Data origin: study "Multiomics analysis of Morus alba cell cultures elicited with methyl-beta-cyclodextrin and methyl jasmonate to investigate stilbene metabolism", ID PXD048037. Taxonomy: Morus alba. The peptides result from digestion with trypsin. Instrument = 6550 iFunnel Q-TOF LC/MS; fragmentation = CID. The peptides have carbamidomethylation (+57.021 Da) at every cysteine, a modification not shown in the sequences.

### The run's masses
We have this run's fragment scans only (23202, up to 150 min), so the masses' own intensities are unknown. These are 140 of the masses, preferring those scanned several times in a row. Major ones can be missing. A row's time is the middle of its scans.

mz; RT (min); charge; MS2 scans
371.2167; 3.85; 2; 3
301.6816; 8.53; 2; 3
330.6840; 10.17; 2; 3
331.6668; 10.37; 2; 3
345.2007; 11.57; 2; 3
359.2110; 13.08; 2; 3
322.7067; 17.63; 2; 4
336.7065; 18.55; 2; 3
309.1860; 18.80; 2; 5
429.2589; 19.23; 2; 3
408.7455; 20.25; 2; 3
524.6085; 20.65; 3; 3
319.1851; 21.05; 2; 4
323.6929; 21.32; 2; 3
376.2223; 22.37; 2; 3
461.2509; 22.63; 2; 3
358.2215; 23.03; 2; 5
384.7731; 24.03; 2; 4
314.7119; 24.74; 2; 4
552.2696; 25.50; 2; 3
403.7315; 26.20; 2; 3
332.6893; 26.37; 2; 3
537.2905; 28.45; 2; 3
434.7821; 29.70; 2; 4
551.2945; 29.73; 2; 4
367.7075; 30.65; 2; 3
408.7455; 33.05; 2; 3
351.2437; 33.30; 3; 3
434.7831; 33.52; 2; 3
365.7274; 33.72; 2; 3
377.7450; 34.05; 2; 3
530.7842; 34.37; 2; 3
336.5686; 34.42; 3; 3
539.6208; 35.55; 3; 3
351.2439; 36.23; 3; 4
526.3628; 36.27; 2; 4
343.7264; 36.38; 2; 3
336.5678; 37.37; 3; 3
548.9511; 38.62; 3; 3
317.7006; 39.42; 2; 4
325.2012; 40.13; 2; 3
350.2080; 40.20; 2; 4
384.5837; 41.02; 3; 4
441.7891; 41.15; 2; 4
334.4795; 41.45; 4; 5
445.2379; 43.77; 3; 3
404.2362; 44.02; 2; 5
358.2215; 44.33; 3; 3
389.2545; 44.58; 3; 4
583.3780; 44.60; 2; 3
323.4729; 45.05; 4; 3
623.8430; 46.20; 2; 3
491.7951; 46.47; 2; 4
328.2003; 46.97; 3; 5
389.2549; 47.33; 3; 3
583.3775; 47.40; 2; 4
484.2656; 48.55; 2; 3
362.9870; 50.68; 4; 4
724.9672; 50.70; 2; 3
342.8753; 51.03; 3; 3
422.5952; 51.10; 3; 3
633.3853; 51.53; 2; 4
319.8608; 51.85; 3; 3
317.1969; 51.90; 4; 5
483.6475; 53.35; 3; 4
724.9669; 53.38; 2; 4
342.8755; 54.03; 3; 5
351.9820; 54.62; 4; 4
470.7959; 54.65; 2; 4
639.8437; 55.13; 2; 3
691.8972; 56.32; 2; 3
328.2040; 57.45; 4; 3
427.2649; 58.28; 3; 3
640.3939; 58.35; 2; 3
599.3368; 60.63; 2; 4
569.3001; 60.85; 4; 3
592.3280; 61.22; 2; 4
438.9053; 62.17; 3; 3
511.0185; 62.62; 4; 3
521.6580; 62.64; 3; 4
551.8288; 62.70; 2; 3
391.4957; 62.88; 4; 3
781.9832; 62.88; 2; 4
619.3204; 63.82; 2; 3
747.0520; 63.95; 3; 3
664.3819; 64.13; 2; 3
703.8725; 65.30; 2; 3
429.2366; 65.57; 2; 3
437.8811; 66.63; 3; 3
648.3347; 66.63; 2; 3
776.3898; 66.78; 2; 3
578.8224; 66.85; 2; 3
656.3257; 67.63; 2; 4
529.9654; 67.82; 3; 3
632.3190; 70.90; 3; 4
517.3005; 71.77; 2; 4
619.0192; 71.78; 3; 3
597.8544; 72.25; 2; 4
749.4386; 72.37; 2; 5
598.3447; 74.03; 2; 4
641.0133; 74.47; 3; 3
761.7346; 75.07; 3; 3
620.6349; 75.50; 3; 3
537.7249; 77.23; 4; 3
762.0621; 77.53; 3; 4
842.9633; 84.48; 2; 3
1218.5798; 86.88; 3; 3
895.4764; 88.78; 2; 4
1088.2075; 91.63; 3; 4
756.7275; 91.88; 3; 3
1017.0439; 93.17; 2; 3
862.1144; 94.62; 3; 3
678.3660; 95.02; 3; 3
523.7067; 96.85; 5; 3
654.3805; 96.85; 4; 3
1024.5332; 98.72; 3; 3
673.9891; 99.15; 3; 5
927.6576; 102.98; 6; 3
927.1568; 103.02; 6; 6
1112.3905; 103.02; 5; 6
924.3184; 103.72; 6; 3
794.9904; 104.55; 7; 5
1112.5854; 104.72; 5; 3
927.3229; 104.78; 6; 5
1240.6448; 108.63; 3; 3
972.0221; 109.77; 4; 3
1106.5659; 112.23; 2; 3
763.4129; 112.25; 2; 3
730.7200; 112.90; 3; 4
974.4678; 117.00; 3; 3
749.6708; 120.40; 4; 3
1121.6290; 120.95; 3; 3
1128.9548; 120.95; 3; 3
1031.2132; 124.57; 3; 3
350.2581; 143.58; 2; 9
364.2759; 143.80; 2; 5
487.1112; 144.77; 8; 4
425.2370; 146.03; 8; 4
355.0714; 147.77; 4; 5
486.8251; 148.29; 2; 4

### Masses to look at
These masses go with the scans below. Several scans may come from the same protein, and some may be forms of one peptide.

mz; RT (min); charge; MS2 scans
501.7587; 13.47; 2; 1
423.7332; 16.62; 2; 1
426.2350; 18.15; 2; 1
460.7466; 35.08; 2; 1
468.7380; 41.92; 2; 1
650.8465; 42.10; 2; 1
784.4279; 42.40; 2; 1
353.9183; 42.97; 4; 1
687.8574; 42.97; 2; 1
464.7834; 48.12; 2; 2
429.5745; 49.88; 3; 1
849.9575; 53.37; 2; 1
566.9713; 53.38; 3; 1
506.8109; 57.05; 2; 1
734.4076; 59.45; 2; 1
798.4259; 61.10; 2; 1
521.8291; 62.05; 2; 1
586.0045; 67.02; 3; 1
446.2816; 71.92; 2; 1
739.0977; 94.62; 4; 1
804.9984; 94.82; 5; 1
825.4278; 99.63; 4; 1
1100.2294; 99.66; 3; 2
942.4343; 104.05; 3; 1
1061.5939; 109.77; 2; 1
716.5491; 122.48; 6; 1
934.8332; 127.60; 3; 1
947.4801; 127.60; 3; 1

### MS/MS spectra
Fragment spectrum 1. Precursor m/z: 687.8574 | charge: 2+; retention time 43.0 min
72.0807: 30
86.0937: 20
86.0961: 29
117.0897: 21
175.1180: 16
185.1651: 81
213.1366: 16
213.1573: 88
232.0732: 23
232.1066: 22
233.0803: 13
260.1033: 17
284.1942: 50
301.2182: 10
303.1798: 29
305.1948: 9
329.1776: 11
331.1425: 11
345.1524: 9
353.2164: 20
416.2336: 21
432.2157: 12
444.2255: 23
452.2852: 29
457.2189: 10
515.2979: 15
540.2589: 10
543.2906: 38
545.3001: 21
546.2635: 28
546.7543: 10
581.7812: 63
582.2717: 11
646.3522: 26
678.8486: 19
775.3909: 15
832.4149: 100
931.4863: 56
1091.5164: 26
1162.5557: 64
Ranking:
1. VIACVGETLEQR, probability 99%
Peak assignments: 72.0807 -> immonium V | 86.0961 -> immonium L/I | 175.1180 -> y1 | 185.1651 -> a2 | 213.1573 -> b2 | 232.0732 -> internal-AC | 260.1033 -> internal-CV | 284.1942 -> b3 | 303.1798 -> y2 | 331.1425 -> internal-ACV | 416.2336 -> a4 | 432.2157 -> y3 | 444.2255 -> b4 | 515.2979 -> a5 | 543.2906 -> b5 | 545.3001 -> y4 | 546.2635 -> y9^2 | 581.7812 -> y10^2 | 646.3522 -> y5 | 678.8486 -> precursor-H2O^2 | 775.3909 -> y6 | 832.4149 -> y7 | 931.4863 -> y8 | 1091.5164 -> y9 | 1162.5557 -> y10

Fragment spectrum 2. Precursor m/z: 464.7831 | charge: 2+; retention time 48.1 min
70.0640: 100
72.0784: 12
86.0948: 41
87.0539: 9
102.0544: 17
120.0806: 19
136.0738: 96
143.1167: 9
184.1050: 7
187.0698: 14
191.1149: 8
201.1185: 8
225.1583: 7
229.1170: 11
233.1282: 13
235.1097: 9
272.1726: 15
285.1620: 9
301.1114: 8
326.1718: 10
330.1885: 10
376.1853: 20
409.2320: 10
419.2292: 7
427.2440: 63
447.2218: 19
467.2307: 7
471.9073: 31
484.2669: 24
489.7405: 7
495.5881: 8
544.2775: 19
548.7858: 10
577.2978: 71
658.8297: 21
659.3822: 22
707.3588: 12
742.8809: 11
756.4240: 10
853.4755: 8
Ranking:
1. GLVGNIISR, probability 60%
Peak assignments: 72.0784 -> immonium V | 86.0948 -> immonium L/I | 87.0539 -> immonium N | 143.1167 -> a2 | 659.3822 -> y6

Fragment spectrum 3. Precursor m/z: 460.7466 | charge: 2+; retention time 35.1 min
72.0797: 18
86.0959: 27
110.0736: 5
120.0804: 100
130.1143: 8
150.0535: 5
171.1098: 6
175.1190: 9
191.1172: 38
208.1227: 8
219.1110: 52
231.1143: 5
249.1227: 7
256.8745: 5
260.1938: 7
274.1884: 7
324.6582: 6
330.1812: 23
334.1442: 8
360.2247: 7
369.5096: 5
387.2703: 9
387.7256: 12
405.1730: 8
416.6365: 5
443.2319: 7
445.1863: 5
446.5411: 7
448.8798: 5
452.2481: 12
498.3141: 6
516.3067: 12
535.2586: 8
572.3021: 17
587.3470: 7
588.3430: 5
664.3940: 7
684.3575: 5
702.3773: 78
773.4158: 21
Ranking:
1. FADAEIVR, probability 99%
Peak assignments: 72.0797 -> immonium V | 86.0959 -> immonium L/I | 120.0804 -> immonium F | 175.1190 -> y1 | 191.1172 -> a2 | 219.1110 -> b2 | 274.1884 -> y2 | 334.1442 -> b3 | 387.2703 -> y3 | 405.1730 -> b4 | 516.3067 -> y4 | 587.3470 -> y5 | 684.3575 -> y6-H2O | 702.3773 -> y6 | 773.4158 -> y7

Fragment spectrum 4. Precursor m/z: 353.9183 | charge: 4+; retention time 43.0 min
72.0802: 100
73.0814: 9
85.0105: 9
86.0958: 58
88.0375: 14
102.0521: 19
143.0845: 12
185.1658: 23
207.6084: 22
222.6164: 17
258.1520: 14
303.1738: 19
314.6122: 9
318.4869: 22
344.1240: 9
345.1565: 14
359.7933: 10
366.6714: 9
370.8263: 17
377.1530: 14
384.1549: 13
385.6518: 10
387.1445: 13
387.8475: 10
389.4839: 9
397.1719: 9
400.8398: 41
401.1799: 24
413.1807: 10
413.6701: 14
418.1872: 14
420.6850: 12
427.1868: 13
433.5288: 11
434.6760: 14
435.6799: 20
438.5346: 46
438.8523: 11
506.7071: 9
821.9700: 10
Ranking: no reliable match

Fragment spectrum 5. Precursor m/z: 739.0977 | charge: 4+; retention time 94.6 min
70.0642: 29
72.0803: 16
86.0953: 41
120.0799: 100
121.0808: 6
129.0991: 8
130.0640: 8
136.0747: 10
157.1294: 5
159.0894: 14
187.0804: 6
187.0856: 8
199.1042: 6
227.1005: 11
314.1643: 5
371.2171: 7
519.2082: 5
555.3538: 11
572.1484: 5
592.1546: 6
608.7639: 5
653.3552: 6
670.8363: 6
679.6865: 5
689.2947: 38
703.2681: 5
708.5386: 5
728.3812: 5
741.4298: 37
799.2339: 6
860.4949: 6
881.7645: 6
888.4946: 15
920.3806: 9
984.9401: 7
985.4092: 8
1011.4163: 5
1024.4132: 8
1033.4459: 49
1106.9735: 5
Ranking:
1. KEIALWFPEGTVNWQSNAHPWIYE with a calcium ion in place of two protons (+37.947 Da); the site is not settled, probability 40%
Peak assignments: 70.0642 -> immonium P | 72.0803 -> immonium V | 86.0953 -> immonium L/I | 120.0799 -> immonium F | 136.0747 -> immonium Y | 159.0894 -> immonium W | 227.1005 -> internal-PE | 371.2171 -> b6^2 | 555.3538 -> b5 | 741.4298 -> b6 | 888.4946 -> b7 | 920.3806 -> y15^2 | 1033.4459 -> y17^2 | 1106.9735 -> y18^2

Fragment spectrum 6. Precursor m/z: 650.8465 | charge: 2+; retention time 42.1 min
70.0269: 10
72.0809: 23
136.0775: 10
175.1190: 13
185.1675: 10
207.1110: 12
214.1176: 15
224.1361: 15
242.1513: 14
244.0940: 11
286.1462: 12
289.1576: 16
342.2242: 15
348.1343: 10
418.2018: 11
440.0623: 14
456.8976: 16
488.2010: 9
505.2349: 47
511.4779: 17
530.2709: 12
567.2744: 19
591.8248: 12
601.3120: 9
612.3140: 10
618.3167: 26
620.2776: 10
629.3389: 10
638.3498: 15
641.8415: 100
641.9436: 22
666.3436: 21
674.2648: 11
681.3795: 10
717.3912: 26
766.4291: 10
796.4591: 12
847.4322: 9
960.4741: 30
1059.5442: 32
Ranking:
1. QLVNEVISENR, probability 99%
Peak assignments: 72.0809 -> immonium V | 175.1190 -> y1 | 214.1176 -> internal-VN | 224.1361 -> b2-H2O | 242.1513 -> b2 | 244.0940 -> internal-NE | 289.1576 -> y2 | 418.2018 -> y3 | 488.2010 -> y4-NH3 | 505.2349 -> y4 | 530.2709 -> y9^2 | 567.2744 -> b5-NH3 | 618.3167 -> y5 | 641.8415 -> precursor-H2O^2 | 666.3436 -> b6-NH3 | 717.3912 -> y6 | 796.4591 -> b7 | 960.4741 -> y8 | 1059.5442 -> y9

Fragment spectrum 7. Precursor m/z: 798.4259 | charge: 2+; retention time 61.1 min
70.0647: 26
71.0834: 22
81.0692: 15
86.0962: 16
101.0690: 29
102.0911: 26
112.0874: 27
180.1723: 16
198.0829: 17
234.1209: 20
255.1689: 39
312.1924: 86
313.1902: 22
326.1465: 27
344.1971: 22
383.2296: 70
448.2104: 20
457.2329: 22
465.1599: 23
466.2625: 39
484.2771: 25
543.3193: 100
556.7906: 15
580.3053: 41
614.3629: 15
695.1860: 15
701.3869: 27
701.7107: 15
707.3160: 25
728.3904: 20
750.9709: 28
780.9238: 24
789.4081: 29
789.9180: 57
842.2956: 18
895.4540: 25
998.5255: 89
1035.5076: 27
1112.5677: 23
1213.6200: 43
Ranking:
1. (fo)-IIGATNPAESAPGTIR, probability 90%
Peak assignments: 70.0647 -> immonium P | 86.0962 -> immonium L/I | 112.0874 -> immonium R-NH3 | 255.1689 -> b2 | 312.1924 -> b3 | 383.2296 -> b4 | 466.2625 -> b5-H2O | 484.2771 -> b5 | 543.3193 -> y5 | 556.7906 -> y11^2 | 580.3053 -> b6-H2O | 614.3629 -> y6 | 701.3869 -> y7 | 789.9180 -> precursor-NH3^2 | 895.4540 -> b9 | 998.5255 -> y10 | 1035.5076 -> b11-H2O | 1112.5677 -> y11 | 1213.6200 -> y12

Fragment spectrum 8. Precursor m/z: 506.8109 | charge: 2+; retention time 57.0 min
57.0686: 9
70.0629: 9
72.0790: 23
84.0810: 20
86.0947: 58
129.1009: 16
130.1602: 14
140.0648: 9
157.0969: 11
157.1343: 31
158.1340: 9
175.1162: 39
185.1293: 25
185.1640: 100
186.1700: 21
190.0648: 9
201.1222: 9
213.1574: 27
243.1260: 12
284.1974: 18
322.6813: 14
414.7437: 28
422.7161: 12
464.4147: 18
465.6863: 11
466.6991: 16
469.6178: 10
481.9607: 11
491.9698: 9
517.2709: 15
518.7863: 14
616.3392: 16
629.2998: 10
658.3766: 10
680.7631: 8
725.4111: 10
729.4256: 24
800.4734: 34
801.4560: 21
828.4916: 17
Ranking:
1. LVALVNDLR, probability 99%
Peak assignments: 72.0790 -> immonium V | 86.0947 -> immonium L/I | 157.1343 -> internal-AL-CO | 175.1162 -> y1 | 185.1293 -> internal-AL | 185.1640 -> a2 | 213.1574 -> b2 | 284.1974 -> b3 | 517.2709 -> y4 | 616.3392 -> y5 | 725.4111 -> b7 | 729.4256 -> y6 | 800.4734 -> y7

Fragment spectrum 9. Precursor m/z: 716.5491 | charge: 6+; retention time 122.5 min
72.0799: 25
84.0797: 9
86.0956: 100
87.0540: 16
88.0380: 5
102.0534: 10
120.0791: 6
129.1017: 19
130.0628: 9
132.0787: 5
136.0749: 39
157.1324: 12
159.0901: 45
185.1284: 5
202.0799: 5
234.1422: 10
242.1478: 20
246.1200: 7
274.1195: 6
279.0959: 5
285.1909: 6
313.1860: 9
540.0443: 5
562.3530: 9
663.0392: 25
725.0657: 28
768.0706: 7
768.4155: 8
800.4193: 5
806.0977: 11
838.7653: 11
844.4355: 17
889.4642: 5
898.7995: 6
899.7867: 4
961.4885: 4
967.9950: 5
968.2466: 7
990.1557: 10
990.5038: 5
Ranking: unassigned

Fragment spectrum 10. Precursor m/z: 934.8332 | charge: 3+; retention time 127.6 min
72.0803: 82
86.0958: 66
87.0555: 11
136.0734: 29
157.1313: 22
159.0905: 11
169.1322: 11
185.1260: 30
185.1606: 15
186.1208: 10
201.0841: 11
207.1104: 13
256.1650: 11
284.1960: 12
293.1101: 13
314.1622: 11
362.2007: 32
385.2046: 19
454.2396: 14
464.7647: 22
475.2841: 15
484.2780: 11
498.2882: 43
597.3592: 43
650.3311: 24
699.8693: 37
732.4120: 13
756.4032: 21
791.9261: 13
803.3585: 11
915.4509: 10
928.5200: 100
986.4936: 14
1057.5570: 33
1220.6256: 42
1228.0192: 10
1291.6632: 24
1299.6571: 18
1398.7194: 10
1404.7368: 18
Ranking:
1. AIAELVSDWTNVVLAYEPVWAIGTGK, probability 99%
Peak assignments: 72.0803 -> immonium V | 86.0958 -> immonium L/I | 87.0555 -> immonium N | 136.0734 -> immonium Y | 157.1313 -> a2 | 159.0905 -> immonium W | 185.1260 -> b2 | 186.1208 -> y2-H2O | 201.0841 -> internal-AE | 256.1650 -> b3 | 284.1960 -> internal-VLA | 293.1101 -> internal-YE | 362.2007 -> y4 | 385.2046 -> b4 | 454.2396 -> internal-PVWA | 464.7647 -> y9^2 | 475.2841 -> y5 | 498.2882 -> b5 | 597.3592 -> b6 | 732.4120 -> y7 | 928.5200 -> y9 | 1057.5570 -> y10 | 1220.6256 -> y11 | 1291.6632 -> y12 | 1299.6571 -> b12 | 1398.7194 -> b13 | 1404.7368 -> y13

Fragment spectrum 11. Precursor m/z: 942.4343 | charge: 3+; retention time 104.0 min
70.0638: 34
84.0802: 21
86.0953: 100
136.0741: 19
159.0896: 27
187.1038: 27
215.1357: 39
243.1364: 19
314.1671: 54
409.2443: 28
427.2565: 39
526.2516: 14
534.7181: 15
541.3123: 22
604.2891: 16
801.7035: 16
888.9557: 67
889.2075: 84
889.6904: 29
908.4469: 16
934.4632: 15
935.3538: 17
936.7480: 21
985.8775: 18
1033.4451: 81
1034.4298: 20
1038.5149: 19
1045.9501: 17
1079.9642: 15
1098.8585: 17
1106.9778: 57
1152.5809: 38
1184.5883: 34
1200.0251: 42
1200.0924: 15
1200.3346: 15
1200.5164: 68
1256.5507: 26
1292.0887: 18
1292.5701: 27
Ranking:
1. EIALWFPEGTVNWQSNAHPWIYE with a potassium ion in place of a proton (+37.956 Da) (unlocalised), probability 40%
Peak assignments: 70.0638 -> immonium P | 86.0953 -> immonium L/I | 136.0741 -> immonium Y | 159.0896 -> immonium W | 215.1357 -> a2 | 243.1364 -> b2 | 314.1671 -> b3 | 409.2443 -> b4-H2O | 427.2565 -> b4 | 936.7480 -> precursor-NH3^3 | 1033.4451 -> y17^2 | 1106.9778 -> y18^2 | 1200.0251 -> y19^2 | 1200.5164 -> y19^2 isotope | 1256.5507 -> y20^2 | 1292.0887 -> y21^2

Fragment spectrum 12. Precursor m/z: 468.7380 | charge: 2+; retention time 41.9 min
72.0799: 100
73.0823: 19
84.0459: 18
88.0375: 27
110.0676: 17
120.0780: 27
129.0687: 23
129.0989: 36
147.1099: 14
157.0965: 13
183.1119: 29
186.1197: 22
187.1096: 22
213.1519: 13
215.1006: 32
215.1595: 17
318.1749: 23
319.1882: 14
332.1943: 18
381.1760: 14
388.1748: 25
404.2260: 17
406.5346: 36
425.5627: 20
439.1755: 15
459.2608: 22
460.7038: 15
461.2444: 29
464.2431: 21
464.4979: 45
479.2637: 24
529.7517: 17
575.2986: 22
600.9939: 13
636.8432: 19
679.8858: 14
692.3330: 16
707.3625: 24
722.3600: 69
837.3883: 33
Ranking:
1. VDFNWQK, probability 90%
Peak assignments: 72.0799 -> immonium V | 73.0823 -> immonium V isotope | 88.0375 -> immonium D | 120.0780 -> immonium F | 147.1099 -> y1 | 187.1096 -> a2 | 215.1006 -> b2 | 461.2444 -> y3 | 575.2986 -> y4 | 722.3600 -> y5 | 837.3883 -> y6

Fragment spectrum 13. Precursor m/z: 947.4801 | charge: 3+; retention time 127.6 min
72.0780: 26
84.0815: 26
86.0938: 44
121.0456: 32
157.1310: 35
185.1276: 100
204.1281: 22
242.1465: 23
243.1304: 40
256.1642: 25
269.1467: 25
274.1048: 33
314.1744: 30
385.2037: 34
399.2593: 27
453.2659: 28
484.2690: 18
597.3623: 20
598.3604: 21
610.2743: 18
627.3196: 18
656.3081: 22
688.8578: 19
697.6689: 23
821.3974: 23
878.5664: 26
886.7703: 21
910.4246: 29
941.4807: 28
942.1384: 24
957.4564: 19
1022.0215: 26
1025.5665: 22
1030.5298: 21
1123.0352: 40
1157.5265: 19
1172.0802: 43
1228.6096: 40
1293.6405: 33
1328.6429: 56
Ranking: no reliable match

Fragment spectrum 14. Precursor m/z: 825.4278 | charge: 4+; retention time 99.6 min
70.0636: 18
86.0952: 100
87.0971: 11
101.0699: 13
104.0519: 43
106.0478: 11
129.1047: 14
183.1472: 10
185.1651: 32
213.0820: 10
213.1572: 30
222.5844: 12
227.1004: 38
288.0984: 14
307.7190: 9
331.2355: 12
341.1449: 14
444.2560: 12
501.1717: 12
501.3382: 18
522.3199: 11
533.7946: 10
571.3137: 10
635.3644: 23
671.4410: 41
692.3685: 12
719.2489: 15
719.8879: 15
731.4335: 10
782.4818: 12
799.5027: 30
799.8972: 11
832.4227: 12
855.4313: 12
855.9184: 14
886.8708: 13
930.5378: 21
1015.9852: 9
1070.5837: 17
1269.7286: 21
Ranking:
1. LVVDAETDKVLGASMCGPDAPEIMQGIAVALK, probability 90%
Peak assignments: 70.0636 -> immonium P | 86.0952 -> immonium L/I | 87.0971 -> immonium L/I isotope | 101.0699 -> immonium Q | 104.0519 -> immonium M | 185.1651 -> a2 | 213.1572 -> b2 | 227.1004 -> internal-PE | 307.7190 -> y6^2 | 331.2355 -> y3 | 341.1449 -> internal-GPDA | 501.3382 -> y5 | 522.3199 -> y10^2 | 635.3644 -> y12^2 | 671.4410 -> y7 | 719.8879 -> y14-NH3^2 | 782.4818 -> y8-NH3 | 799.5027 -> y8 | 930.5378 -> y9 | 1070.5837 -> b10 | 1269.7286 -> y12

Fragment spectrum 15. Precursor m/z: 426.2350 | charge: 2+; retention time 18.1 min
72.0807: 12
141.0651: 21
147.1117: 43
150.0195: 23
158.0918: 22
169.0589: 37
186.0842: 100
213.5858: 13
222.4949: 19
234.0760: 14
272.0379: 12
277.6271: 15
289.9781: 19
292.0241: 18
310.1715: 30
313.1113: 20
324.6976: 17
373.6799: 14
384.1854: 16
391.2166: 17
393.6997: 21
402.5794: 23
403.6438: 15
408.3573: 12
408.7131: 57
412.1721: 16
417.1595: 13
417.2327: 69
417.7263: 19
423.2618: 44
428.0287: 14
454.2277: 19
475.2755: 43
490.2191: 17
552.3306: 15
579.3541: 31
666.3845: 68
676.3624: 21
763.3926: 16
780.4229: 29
Ranking:
1. ANSGVLYK, probability 99%
Peak assignments: 72.0807 -> immonium V | 147.1117 -> y1 | 158.0918 -> a2 | 169.0589 -> b2-NH3 | 186.0842 -> b2 | 310.1715 -> y2 | 313.1113 -> b4-NH3 | 417.2327 -> precursor-H2O^2 | 417.7263 -> precursor-NH3^2 | 423.2618 -> y3 | 579.3541 -> y5 | 666.3845 -> y6 | 763.3926 -> y7-NH3 | 780.4229 -> y7

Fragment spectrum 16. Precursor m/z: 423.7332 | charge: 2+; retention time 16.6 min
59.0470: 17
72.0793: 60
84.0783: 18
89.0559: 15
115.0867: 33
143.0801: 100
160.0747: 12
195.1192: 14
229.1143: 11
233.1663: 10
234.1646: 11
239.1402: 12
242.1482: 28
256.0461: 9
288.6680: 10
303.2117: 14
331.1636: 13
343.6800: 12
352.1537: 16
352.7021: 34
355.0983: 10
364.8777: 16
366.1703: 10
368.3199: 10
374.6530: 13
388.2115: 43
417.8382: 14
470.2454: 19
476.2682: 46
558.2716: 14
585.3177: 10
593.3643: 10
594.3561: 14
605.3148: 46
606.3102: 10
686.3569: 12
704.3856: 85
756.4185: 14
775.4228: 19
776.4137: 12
Ranking:
1. AAVETLDK, probability 95%
Peak assignments: 72.0793 -> immonium V | 115.0867 -> a2 | 143.0801 -> b2 | 242.1482 -> b3 | 388.2115 -> y7^2 | 476.2682 -> y4 | 585.3177 -> b6 | 605.3148 -> y5 | 686.3569 -> y6-H2O | 704.3856 -> y6 | 775.4228 -> y7

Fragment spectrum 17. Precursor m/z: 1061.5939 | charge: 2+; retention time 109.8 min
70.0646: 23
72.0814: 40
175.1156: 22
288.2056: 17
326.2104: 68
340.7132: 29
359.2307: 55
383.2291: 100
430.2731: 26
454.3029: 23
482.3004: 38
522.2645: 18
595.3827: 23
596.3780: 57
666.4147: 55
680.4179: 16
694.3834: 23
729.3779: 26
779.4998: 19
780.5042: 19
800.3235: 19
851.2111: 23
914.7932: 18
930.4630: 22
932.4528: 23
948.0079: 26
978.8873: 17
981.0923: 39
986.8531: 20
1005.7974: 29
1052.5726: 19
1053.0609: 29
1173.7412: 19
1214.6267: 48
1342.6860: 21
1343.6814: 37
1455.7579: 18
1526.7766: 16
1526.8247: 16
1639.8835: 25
Ranking: no reliable match

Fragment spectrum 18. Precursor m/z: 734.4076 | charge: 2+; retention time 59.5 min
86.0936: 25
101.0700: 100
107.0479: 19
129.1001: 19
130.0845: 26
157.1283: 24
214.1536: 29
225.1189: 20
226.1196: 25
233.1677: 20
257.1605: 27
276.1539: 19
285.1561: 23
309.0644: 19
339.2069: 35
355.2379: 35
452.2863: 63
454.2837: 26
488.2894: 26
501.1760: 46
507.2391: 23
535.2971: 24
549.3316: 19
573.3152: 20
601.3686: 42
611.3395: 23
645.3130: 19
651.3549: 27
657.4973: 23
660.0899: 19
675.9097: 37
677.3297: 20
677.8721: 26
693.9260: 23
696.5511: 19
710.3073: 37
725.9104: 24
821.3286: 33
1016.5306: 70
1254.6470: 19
Ranking:
1. LPQLPGTSIEGVEK, probability 90%
Peak assignments: 86.0936 -> immonium L/I | 101.0700 -> immonium Q | 130.0845 -> y1-NH3 | 276.1539 -> y2 | 339.2069 -> b3 | 452.2863 -> b4 | 549.3316 -> b5 | 677.8721 -> y13^2 | 1016.5306 -> y10

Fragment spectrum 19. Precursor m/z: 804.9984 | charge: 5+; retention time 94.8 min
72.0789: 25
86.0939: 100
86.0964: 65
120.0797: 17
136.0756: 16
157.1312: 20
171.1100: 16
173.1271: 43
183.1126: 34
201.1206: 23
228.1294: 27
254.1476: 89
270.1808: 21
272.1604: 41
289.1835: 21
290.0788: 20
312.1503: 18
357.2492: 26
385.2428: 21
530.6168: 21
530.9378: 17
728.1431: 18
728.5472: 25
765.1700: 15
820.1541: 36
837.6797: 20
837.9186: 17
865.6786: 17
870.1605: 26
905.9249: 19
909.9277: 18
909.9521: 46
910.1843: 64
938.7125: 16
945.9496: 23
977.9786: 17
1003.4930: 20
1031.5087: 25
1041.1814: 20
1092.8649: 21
Ranking:
1. ISALCEAGVIYVMTHDSIGLGEDGPTHQPIEHLASFR, probability 60%
Peak assignments: 72.0789 -> immonium V | 86.0964 -> immonium L/I | 120.0797 -> immonium F | 136.0756 -> immonium Y | 173.1271 -> a2 | 183.1126 -> b2-H2O | 201.1206 -> b2 | 254.1476 -> b3-H2O | 270.1808 -> internal-GVI | 272.1604 -> b3 | 357.2492 -> a4 | 385.2428 -> b4 | 530.6168 -> y14^3 | 945.9496 -> y17^2 | 1092.8649 -> y30^3

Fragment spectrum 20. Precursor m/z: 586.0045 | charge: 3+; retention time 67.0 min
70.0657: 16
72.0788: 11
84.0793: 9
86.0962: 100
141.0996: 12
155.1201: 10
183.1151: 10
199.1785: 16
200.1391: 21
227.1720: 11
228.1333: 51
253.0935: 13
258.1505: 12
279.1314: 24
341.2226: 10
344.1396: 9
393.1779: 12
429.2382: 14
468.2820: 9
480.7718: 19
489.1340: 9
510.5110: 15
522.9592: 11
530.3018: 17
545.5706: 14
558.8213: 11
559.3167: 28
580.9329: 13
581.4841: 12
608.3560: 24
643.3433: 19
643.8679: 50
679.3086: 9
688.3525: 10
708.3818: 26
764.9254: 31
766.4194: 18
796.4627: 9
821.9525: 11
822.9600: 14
Ranking:
1. LNLEAVGVELDKTGAVK, probability 99%
Peak assignments: 72.0788 -> immonium V | 84.0793 -> immonium K-NH3 | 86.0962 -> immonium L/I | 200.1391 -> a2 | 228.1333 -> b2 | 341.2226 -> b3 | 480.7718 -> y9^2 | 530.3018 -> y10^2 | 558.8213 -> y11^2 | 608.3560 -> y12^2 | 643.8679 -> y13^2 | 708.3818 -> y14^2 | 764.9254 -> y15^2 | 796.4627 -> b8 | 821.9525 -> y16^2

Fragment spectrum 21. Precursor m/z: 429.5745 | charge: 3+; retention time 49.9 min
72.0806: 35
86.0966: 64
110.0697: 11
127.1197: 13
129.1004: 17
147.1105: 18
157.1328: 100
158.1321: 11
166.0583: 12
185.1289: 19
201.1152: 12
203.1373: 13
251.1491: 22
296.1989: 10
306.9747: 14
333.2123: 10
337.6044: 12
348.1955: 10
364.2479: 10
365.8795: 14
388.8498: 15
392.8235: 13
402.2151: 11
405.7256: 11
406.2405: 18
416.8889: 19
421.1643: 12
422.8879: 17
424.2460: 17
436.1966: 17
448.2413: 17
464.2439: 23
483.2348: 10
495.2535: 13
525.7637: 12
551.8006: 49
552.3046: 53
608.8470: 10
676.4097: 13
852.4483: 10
Ranking:
1. ALLHLAGYDSVK, probability 99%
Peak assignments: 72.0806 -> immonium V | 86.0966 -> immonium L/I | 110.0697 -> immonium H | 147.1105 -> y1 | 157.1328 -> a2 | 185.1289 -> b2 | 251.1491 -> internal-LH | 333.2123 -> y3 | 448.2413 -> y4 | 495.2535 -> y9^2 | 551.8006 -> y10^2 | 552.3046 -> y10^2 isotope | 676.4097 -> b7 | 852.4483 -> y8

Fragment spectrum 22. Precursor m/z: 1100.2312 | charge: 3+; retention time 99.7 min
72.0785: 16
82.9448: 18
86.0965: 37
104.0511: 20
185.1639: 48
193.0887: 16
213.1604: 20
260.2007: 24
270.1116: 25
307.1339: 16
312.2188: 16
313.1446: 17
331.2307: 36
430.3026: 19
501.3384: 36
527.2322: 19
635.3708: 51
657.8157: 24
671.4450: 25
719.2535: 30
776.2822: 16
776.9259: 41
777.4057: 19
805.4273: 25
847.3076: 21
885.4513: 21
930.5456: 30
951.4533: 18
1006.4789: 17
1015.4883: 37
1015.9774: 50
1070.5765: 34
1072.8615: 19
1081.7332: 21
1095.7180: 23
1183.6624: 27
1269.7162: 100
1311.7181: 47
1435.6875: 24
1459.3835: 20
Same neutral mass as scan 14, at another charge and at about the same time. Recurring here: scan 14's b2, b10, y3, y5, y7, y9, y12 and y12^2.
Ranking:
1. LVVDAETDKVLGASMCGPDAPEIMQGIAVALK, probability 90%
Peak assignments: 72.0785 -> immonium V | 86.0965 -> immonium L/I | 104.0511 -> immonium M | 185.1639 -> a2 | 213.1604 -> b2 | 260.2007 -> y2 | 331.2307 -> y3 | 430.3026 -> y4 | 501.3384 -> y5 | 635.3708 -> y12^2 | 671.4450 -> y7 | 776.9259 -> y15^2 | 805.4273 -> y16^2 | 885.4513 -> y17^2 | 930.5456 -> y9 | 1006.4789 -> b20-H2O^2 | 1015.4883 -> b20^2 | 1070.5765 -> b10 | 1183.6624 -> b11 | 1269.7162 -> y12 | 1311.7181 -> b13

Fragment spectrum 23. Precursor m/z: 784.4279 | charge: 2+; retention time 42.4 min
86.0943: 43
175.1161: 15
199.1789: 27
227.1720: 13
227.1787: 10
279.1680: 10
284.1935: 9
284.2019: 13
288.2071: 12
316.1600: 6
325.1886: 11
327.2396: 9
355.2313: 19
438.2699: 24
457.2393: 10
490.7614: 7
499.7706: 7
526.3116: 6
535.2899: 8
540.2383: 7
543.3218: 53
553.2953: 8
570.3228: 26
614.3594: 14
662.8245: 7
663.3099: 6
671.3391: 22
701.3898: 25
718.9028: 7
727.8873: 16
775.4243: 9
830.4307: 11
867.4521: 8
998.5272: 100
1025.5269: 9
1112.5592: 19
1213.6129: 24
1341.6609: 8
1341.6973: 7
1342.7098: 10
Compared with scan 7, the neutral mass is about 28.00 Da lighter. Recurring here: scan 7's y5, y6, y7, y10, y11 and y12. Shifted by that mass: scan 7's b2 to 227.1787, b3 to 284.1935, b4 to 355.2313, b9 to 867.4521.
Ranking:
1. IIGATNPAESAPGTIR, probability 99%
Peak assignments: 86.0943 -> immonium L/I | 175.1161 -> y1 | 199.1789 -> a2 | 227.1787 -> b2 | 284.1935 -> b3 | 288.2071 -> y2 | 327.2396 -> a4 | 355.2313 -> b4 | 438.2699 -> b5-H2O | 490.7614 -> y10-H2O^2 | 499.7706 -> y10^2 | 543.3218 -> y5 | 553.2953 -> b6-NH3 | 570.3228 -> b6 | 614.3594 -> y6 | 662.8245 -> y14-NH3^2 | 671.3391 -> y14^2 | 701.3898 -> y7 | 727.8873 -> y15^2 | 775.4243 -> precursor-H2O^2 | 830.4307 -> y8 | 867.4521 -> b9 | 998.5272 -> y10 | 1025.5269 -> b11 | 1112.5592 -> y11 | 1213.6129 -> y12 | 1341.6609 -> y14

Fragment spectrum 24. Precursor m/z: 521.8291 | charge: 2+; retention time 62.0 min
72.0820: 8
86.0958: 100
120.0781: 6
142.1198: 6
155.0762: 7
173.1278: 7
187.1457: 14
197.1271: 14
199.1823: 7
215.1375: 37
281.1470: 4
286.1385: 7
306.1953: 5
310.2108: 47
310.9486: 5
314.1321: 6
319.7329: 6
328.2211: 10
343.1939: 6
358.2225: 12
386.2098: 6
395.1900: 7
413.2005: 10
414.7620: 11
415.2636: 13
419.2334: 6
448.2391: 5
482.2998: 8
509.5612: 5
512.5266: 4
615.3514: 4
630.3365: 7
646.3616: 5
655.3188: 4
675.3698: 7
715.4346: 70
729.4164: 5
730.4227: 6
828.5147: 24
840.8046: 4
Ranking: none found

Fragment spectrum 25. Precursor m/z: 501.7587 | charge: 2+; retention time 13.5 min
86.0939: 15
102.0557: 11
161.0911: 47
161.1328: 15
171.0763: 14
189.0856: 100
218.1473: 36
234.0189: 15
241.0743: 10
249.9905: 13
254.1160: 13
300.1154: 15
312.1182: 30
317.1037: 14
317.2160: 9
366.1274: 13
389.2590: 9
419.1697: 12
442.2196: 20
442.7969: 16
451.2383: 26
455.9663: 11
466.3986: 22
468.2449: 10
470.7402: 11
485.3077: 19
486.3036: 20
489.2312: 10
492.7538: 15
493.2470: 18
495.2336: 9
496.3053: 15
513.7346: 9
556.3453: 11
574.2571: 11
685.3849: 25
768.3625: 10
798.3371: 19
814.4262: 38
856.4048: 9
Ranking:
1. TSEEAPAVAK, probability 99%
Peak assignments: 102.0557 -> immonium E | 161.0911 -> a2 | 171.0763 -> b2-H2O | 189.0856 -> b2 | 218.1473 -> y2 | 300.1154 -> b3-H2O | 317.2160 -> y3 | 451.2383 -> y9^2 | 485.3077 -> y5 | 492.7538 -> precursor-H2O^2 | 493.2470 -> precursor-NH3^2 | 556.3453 -> y6 | 685.3849 -> y7 | 814.4262 -> y8 | 856.4048 -> b9

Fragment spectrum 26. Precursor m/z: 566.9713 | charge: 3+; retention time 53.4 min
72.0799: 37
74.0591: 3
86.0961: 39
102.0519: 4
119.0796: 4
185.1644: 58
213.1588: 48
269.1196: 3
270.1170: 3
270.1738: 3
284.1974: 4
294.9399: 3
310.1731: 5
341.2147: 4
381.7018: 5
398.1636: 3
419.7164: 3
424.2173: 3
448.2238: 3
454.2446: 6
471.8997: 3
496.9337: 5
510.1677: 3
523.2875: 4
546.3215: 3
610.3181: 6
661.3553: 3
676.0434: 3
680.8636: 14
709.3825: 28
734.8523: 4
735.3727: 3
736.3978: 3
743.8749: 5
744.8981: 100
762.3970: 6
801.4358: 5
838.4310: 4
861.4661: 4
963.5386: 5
Ranking:
1. LVGPNEVEVTQLDGTK, probability 90%
Peak assignments: 72.0799 -> immonium V | 74.0591 -> y1^2 | 86.0961 -> immonium L/I | 185.1644 -> a2 | 213.1588 -> b2 | 381.7018 -> y7^2 | 398.1636 -> internal-GPNE | 610.3181 -> b6 | 661.3553 -> y6 | 709.3825 -> b7 | 743.8749 -> y14^2 | 762.3970 -> y7 | 838.4310 -> b8 | 861.4661 -> y8
Further peaks fit a co-eluting peptide: VIAGPGDKPMIVVNYK (3+, m/z 567.65): 284.1974 -> b3 | 310.1731 -> y2 | 341.2147 -> b4 | 424.2173 -> y3 | 523.2875 -> y4

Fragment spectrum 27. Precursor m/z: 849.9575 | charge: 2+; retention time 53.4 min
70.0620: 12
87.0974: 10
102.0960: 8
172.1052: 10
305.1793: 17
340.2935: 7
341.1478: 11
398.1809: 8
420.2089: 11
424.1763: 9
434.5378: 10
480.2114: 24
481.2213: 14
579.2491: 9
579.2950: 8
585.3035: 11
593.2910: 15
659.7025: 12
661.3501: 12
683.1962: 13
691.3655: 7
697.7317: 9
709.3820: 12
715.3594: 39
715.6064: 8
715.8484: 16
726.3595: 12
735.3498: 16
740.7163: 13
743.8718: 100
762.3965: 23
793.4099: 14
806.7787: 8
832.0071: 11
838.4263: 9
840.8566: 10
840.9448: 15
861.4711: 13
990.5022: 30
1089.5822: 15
The same neutral mass as scan 26, in a different charge state and at about the same time. The peaks in common include scan 26's b7, b8, y6, y7, y8 and y14^2.
Ranking:
1. LVGPNEVEVTQLDGTK, probability 90%
Peak assignments: 305.1793 -> y3 | 420.2089 -> y4 | 593.2910 -> b6-NH3 | 661.3501 -> y6 | 691.3655 -> b7-H2O | 709.3820 -> b7 | 715.3594 -> y13^2 | 735.3498 -> y14-NH3^2 | 743.8718 -> y14^2 | 762.3965 -> y7 | 793.4099 -> y15^2 | 838.4263 -> b8 | 840.9448 -> precursor-H2O^2 | 861.4711 -> y8 | 990.5022 -> y9 | 1089.5822 -> y10

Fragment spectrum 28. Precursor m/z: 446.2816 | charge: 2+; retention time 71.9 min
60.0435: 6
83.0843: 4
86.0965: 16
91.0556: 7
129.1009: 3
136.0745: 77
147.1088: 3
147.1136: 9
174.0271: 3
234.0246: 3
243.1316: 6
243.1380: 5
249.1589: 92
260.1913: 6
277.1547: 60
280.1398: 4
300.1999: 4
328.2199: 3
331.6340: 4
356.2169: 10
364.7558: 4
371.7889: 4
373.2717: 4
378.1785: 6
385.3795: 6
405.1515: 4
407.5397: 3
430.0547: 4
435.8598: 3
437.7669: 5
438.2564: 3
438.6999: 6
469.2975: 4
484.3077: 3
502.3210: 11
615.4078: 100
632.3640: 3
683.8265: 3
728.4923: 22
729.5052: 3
Ranking:
1. YLLELLK, probability 98%
Peak assignments: 86.0965 -> immonium L/I | 129.1009 -> y1-H2O | 136.0745 -> immonium Y | 147.1136 -> y1 | 243.1316 -> internal-LE | 249.1589 -> a2 | 277.1547 -> b2 | 356.2169 -> internal-LLE | 364.7558 -> y6^2 | 437.7669 -> precursor-NH3^2 | 484.3077 -> y4-H2O | 502.3210 -> y4 | 615.4078 -> y5 | 632.3640 -> b5 | 728.4923 -> y6

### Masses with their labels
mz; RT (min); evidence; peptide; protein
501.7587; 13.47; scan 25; TSEEAPAVAK; Ran-binding protein 1-b-like protein (W9RUR3)
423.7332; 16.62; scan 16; AAVETLDK; transketolase (W9RGS5)
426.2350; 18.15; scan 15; ANSGVLYK; dihydroxy-acid dehydratase (W9R9B5)
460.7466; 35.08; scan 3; FADAEIVR; Uncharacterized protein (W9R7K2)
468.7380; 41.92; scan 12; VDFNWQK; Glutathione reductase (A0A6G8IU05)
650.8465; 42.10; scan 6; QLVNEVISENR; Far upstream element-binding protein 2 (W9R3G4)
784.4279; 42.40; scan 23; IIGATNPAESAPGTIR; Nucleoside diphosphate kinase (W9SL33)
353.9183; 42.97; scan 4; unlabelled; -
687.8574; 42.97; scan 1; VIACVGETLEQR; Triosephosphate isomerase, cytosolic (W9S728)
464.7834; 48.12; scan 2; GLVGNIISR (uncertain); Nucleoside diphosphate kinase (W9SL33), if the peptide is right
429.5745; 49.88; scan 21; ALLHLAGYDSVK; transketolase (W9RGS5)
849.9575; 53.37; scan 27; LVGPNEVEVTQLDGTK; Glutathione reductase (A0A6G8IU05)
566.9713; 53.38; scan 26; LVGPNEVEVTQLDGTK; Glutathione reductase (A0A6G8IU05)
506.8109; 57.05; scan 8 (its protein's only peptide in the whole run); LVALVNDLR; Alpha-ketoglutarate-dependent dioxygenase AlkB-like domain-containing protein (W9S2C1) (rests on one peptide)
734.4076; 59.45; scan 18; LPQLPGTSIEGVEK; transketolase (W9RGS5)
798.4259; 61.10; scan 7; (fo)-IIGATNPAESAPGTIR; Nucleoside diphosphate kinase (W9SL33)
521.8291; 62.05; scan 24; unlabelled; -
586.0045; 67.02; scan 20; LNLEAVGVELDKTGAVK; Glutathione reductase (A0A6G8IU05)
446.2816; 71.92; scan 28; YLLELLK; dihydroxy-acid dehydratase (W9R9B5)
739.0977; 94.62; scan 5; KEIALWFPEGTVNWQSNAHPWIYE, carrying a calcium ion in place of two protons (+37.947 Da) at an undetermined site (only a guess); Nucleoside diphosphate kinase (W9SL33), if the peptide is right
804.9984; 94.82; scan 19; ISALCEAGVIYVMTHDSIGLGEDGPTHQPIEHLASFR (uncertain); transketolase (W9RGS5), if the peptide is right
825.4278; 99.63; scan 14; LVVDAETDKVLGASMCGPDAPEIMQGIAVALK; Glutathione reductase (A0A6G8IU05)
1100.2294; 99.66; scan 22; LVVDAETDKVLGASMCGPDAPEIMQGIAVALK; Glutathione reductase (A0A6G8IU05)
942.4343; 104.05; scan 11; EIALWFPEGTVNWQSNAHPWIYE, carrying a potassium ion in place of a proton (+37.956 Da) at an undetermined site (only a guess); Nucleoside diphosphate kinase (W9SL33), if the peptide is right
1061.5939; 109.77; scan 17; unlabelled; -
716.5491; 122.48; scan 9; unlabelled; -
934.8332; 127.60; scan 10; AIAELVSDWTNVVLAYEPVWAIGTGK; Triosephosphate isomerase, cytosolic (W9S728)
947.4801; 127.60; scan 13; unlabelled; -

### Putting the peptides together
- Scans 1 and 10: 2 peptides of Triosephosphate isomerase, cytosolic (L484_010743, W9S728, Morus notabilis). These scans cover residues 124-135 and 150-175 of its 254 residues.
- Scans 12, 14, 20, 22, 26 and 27: 4 peptides of Glutathione reductase (GR, A0A6G8IU05, Morus alba). These scans cover residues 105-111, 145-160, 302-318 and 423-454 of its 496 residues.
- Scans 15 and 28: 2 peptides of dihydroxy-acid dehydratase (L484_017928, W9R9B5, Morus notabilis). These scans cover residues 286-292 and 583-590 of its 606 residues.
- Scans 16, 18 and 21: 3 peptides of transketolase (L484_025582, W9RGS5, Morus notabilis). These scans cover residues 72-79, 155-166 and 606-619 of its 746 residues. Scan 19 may belong here too.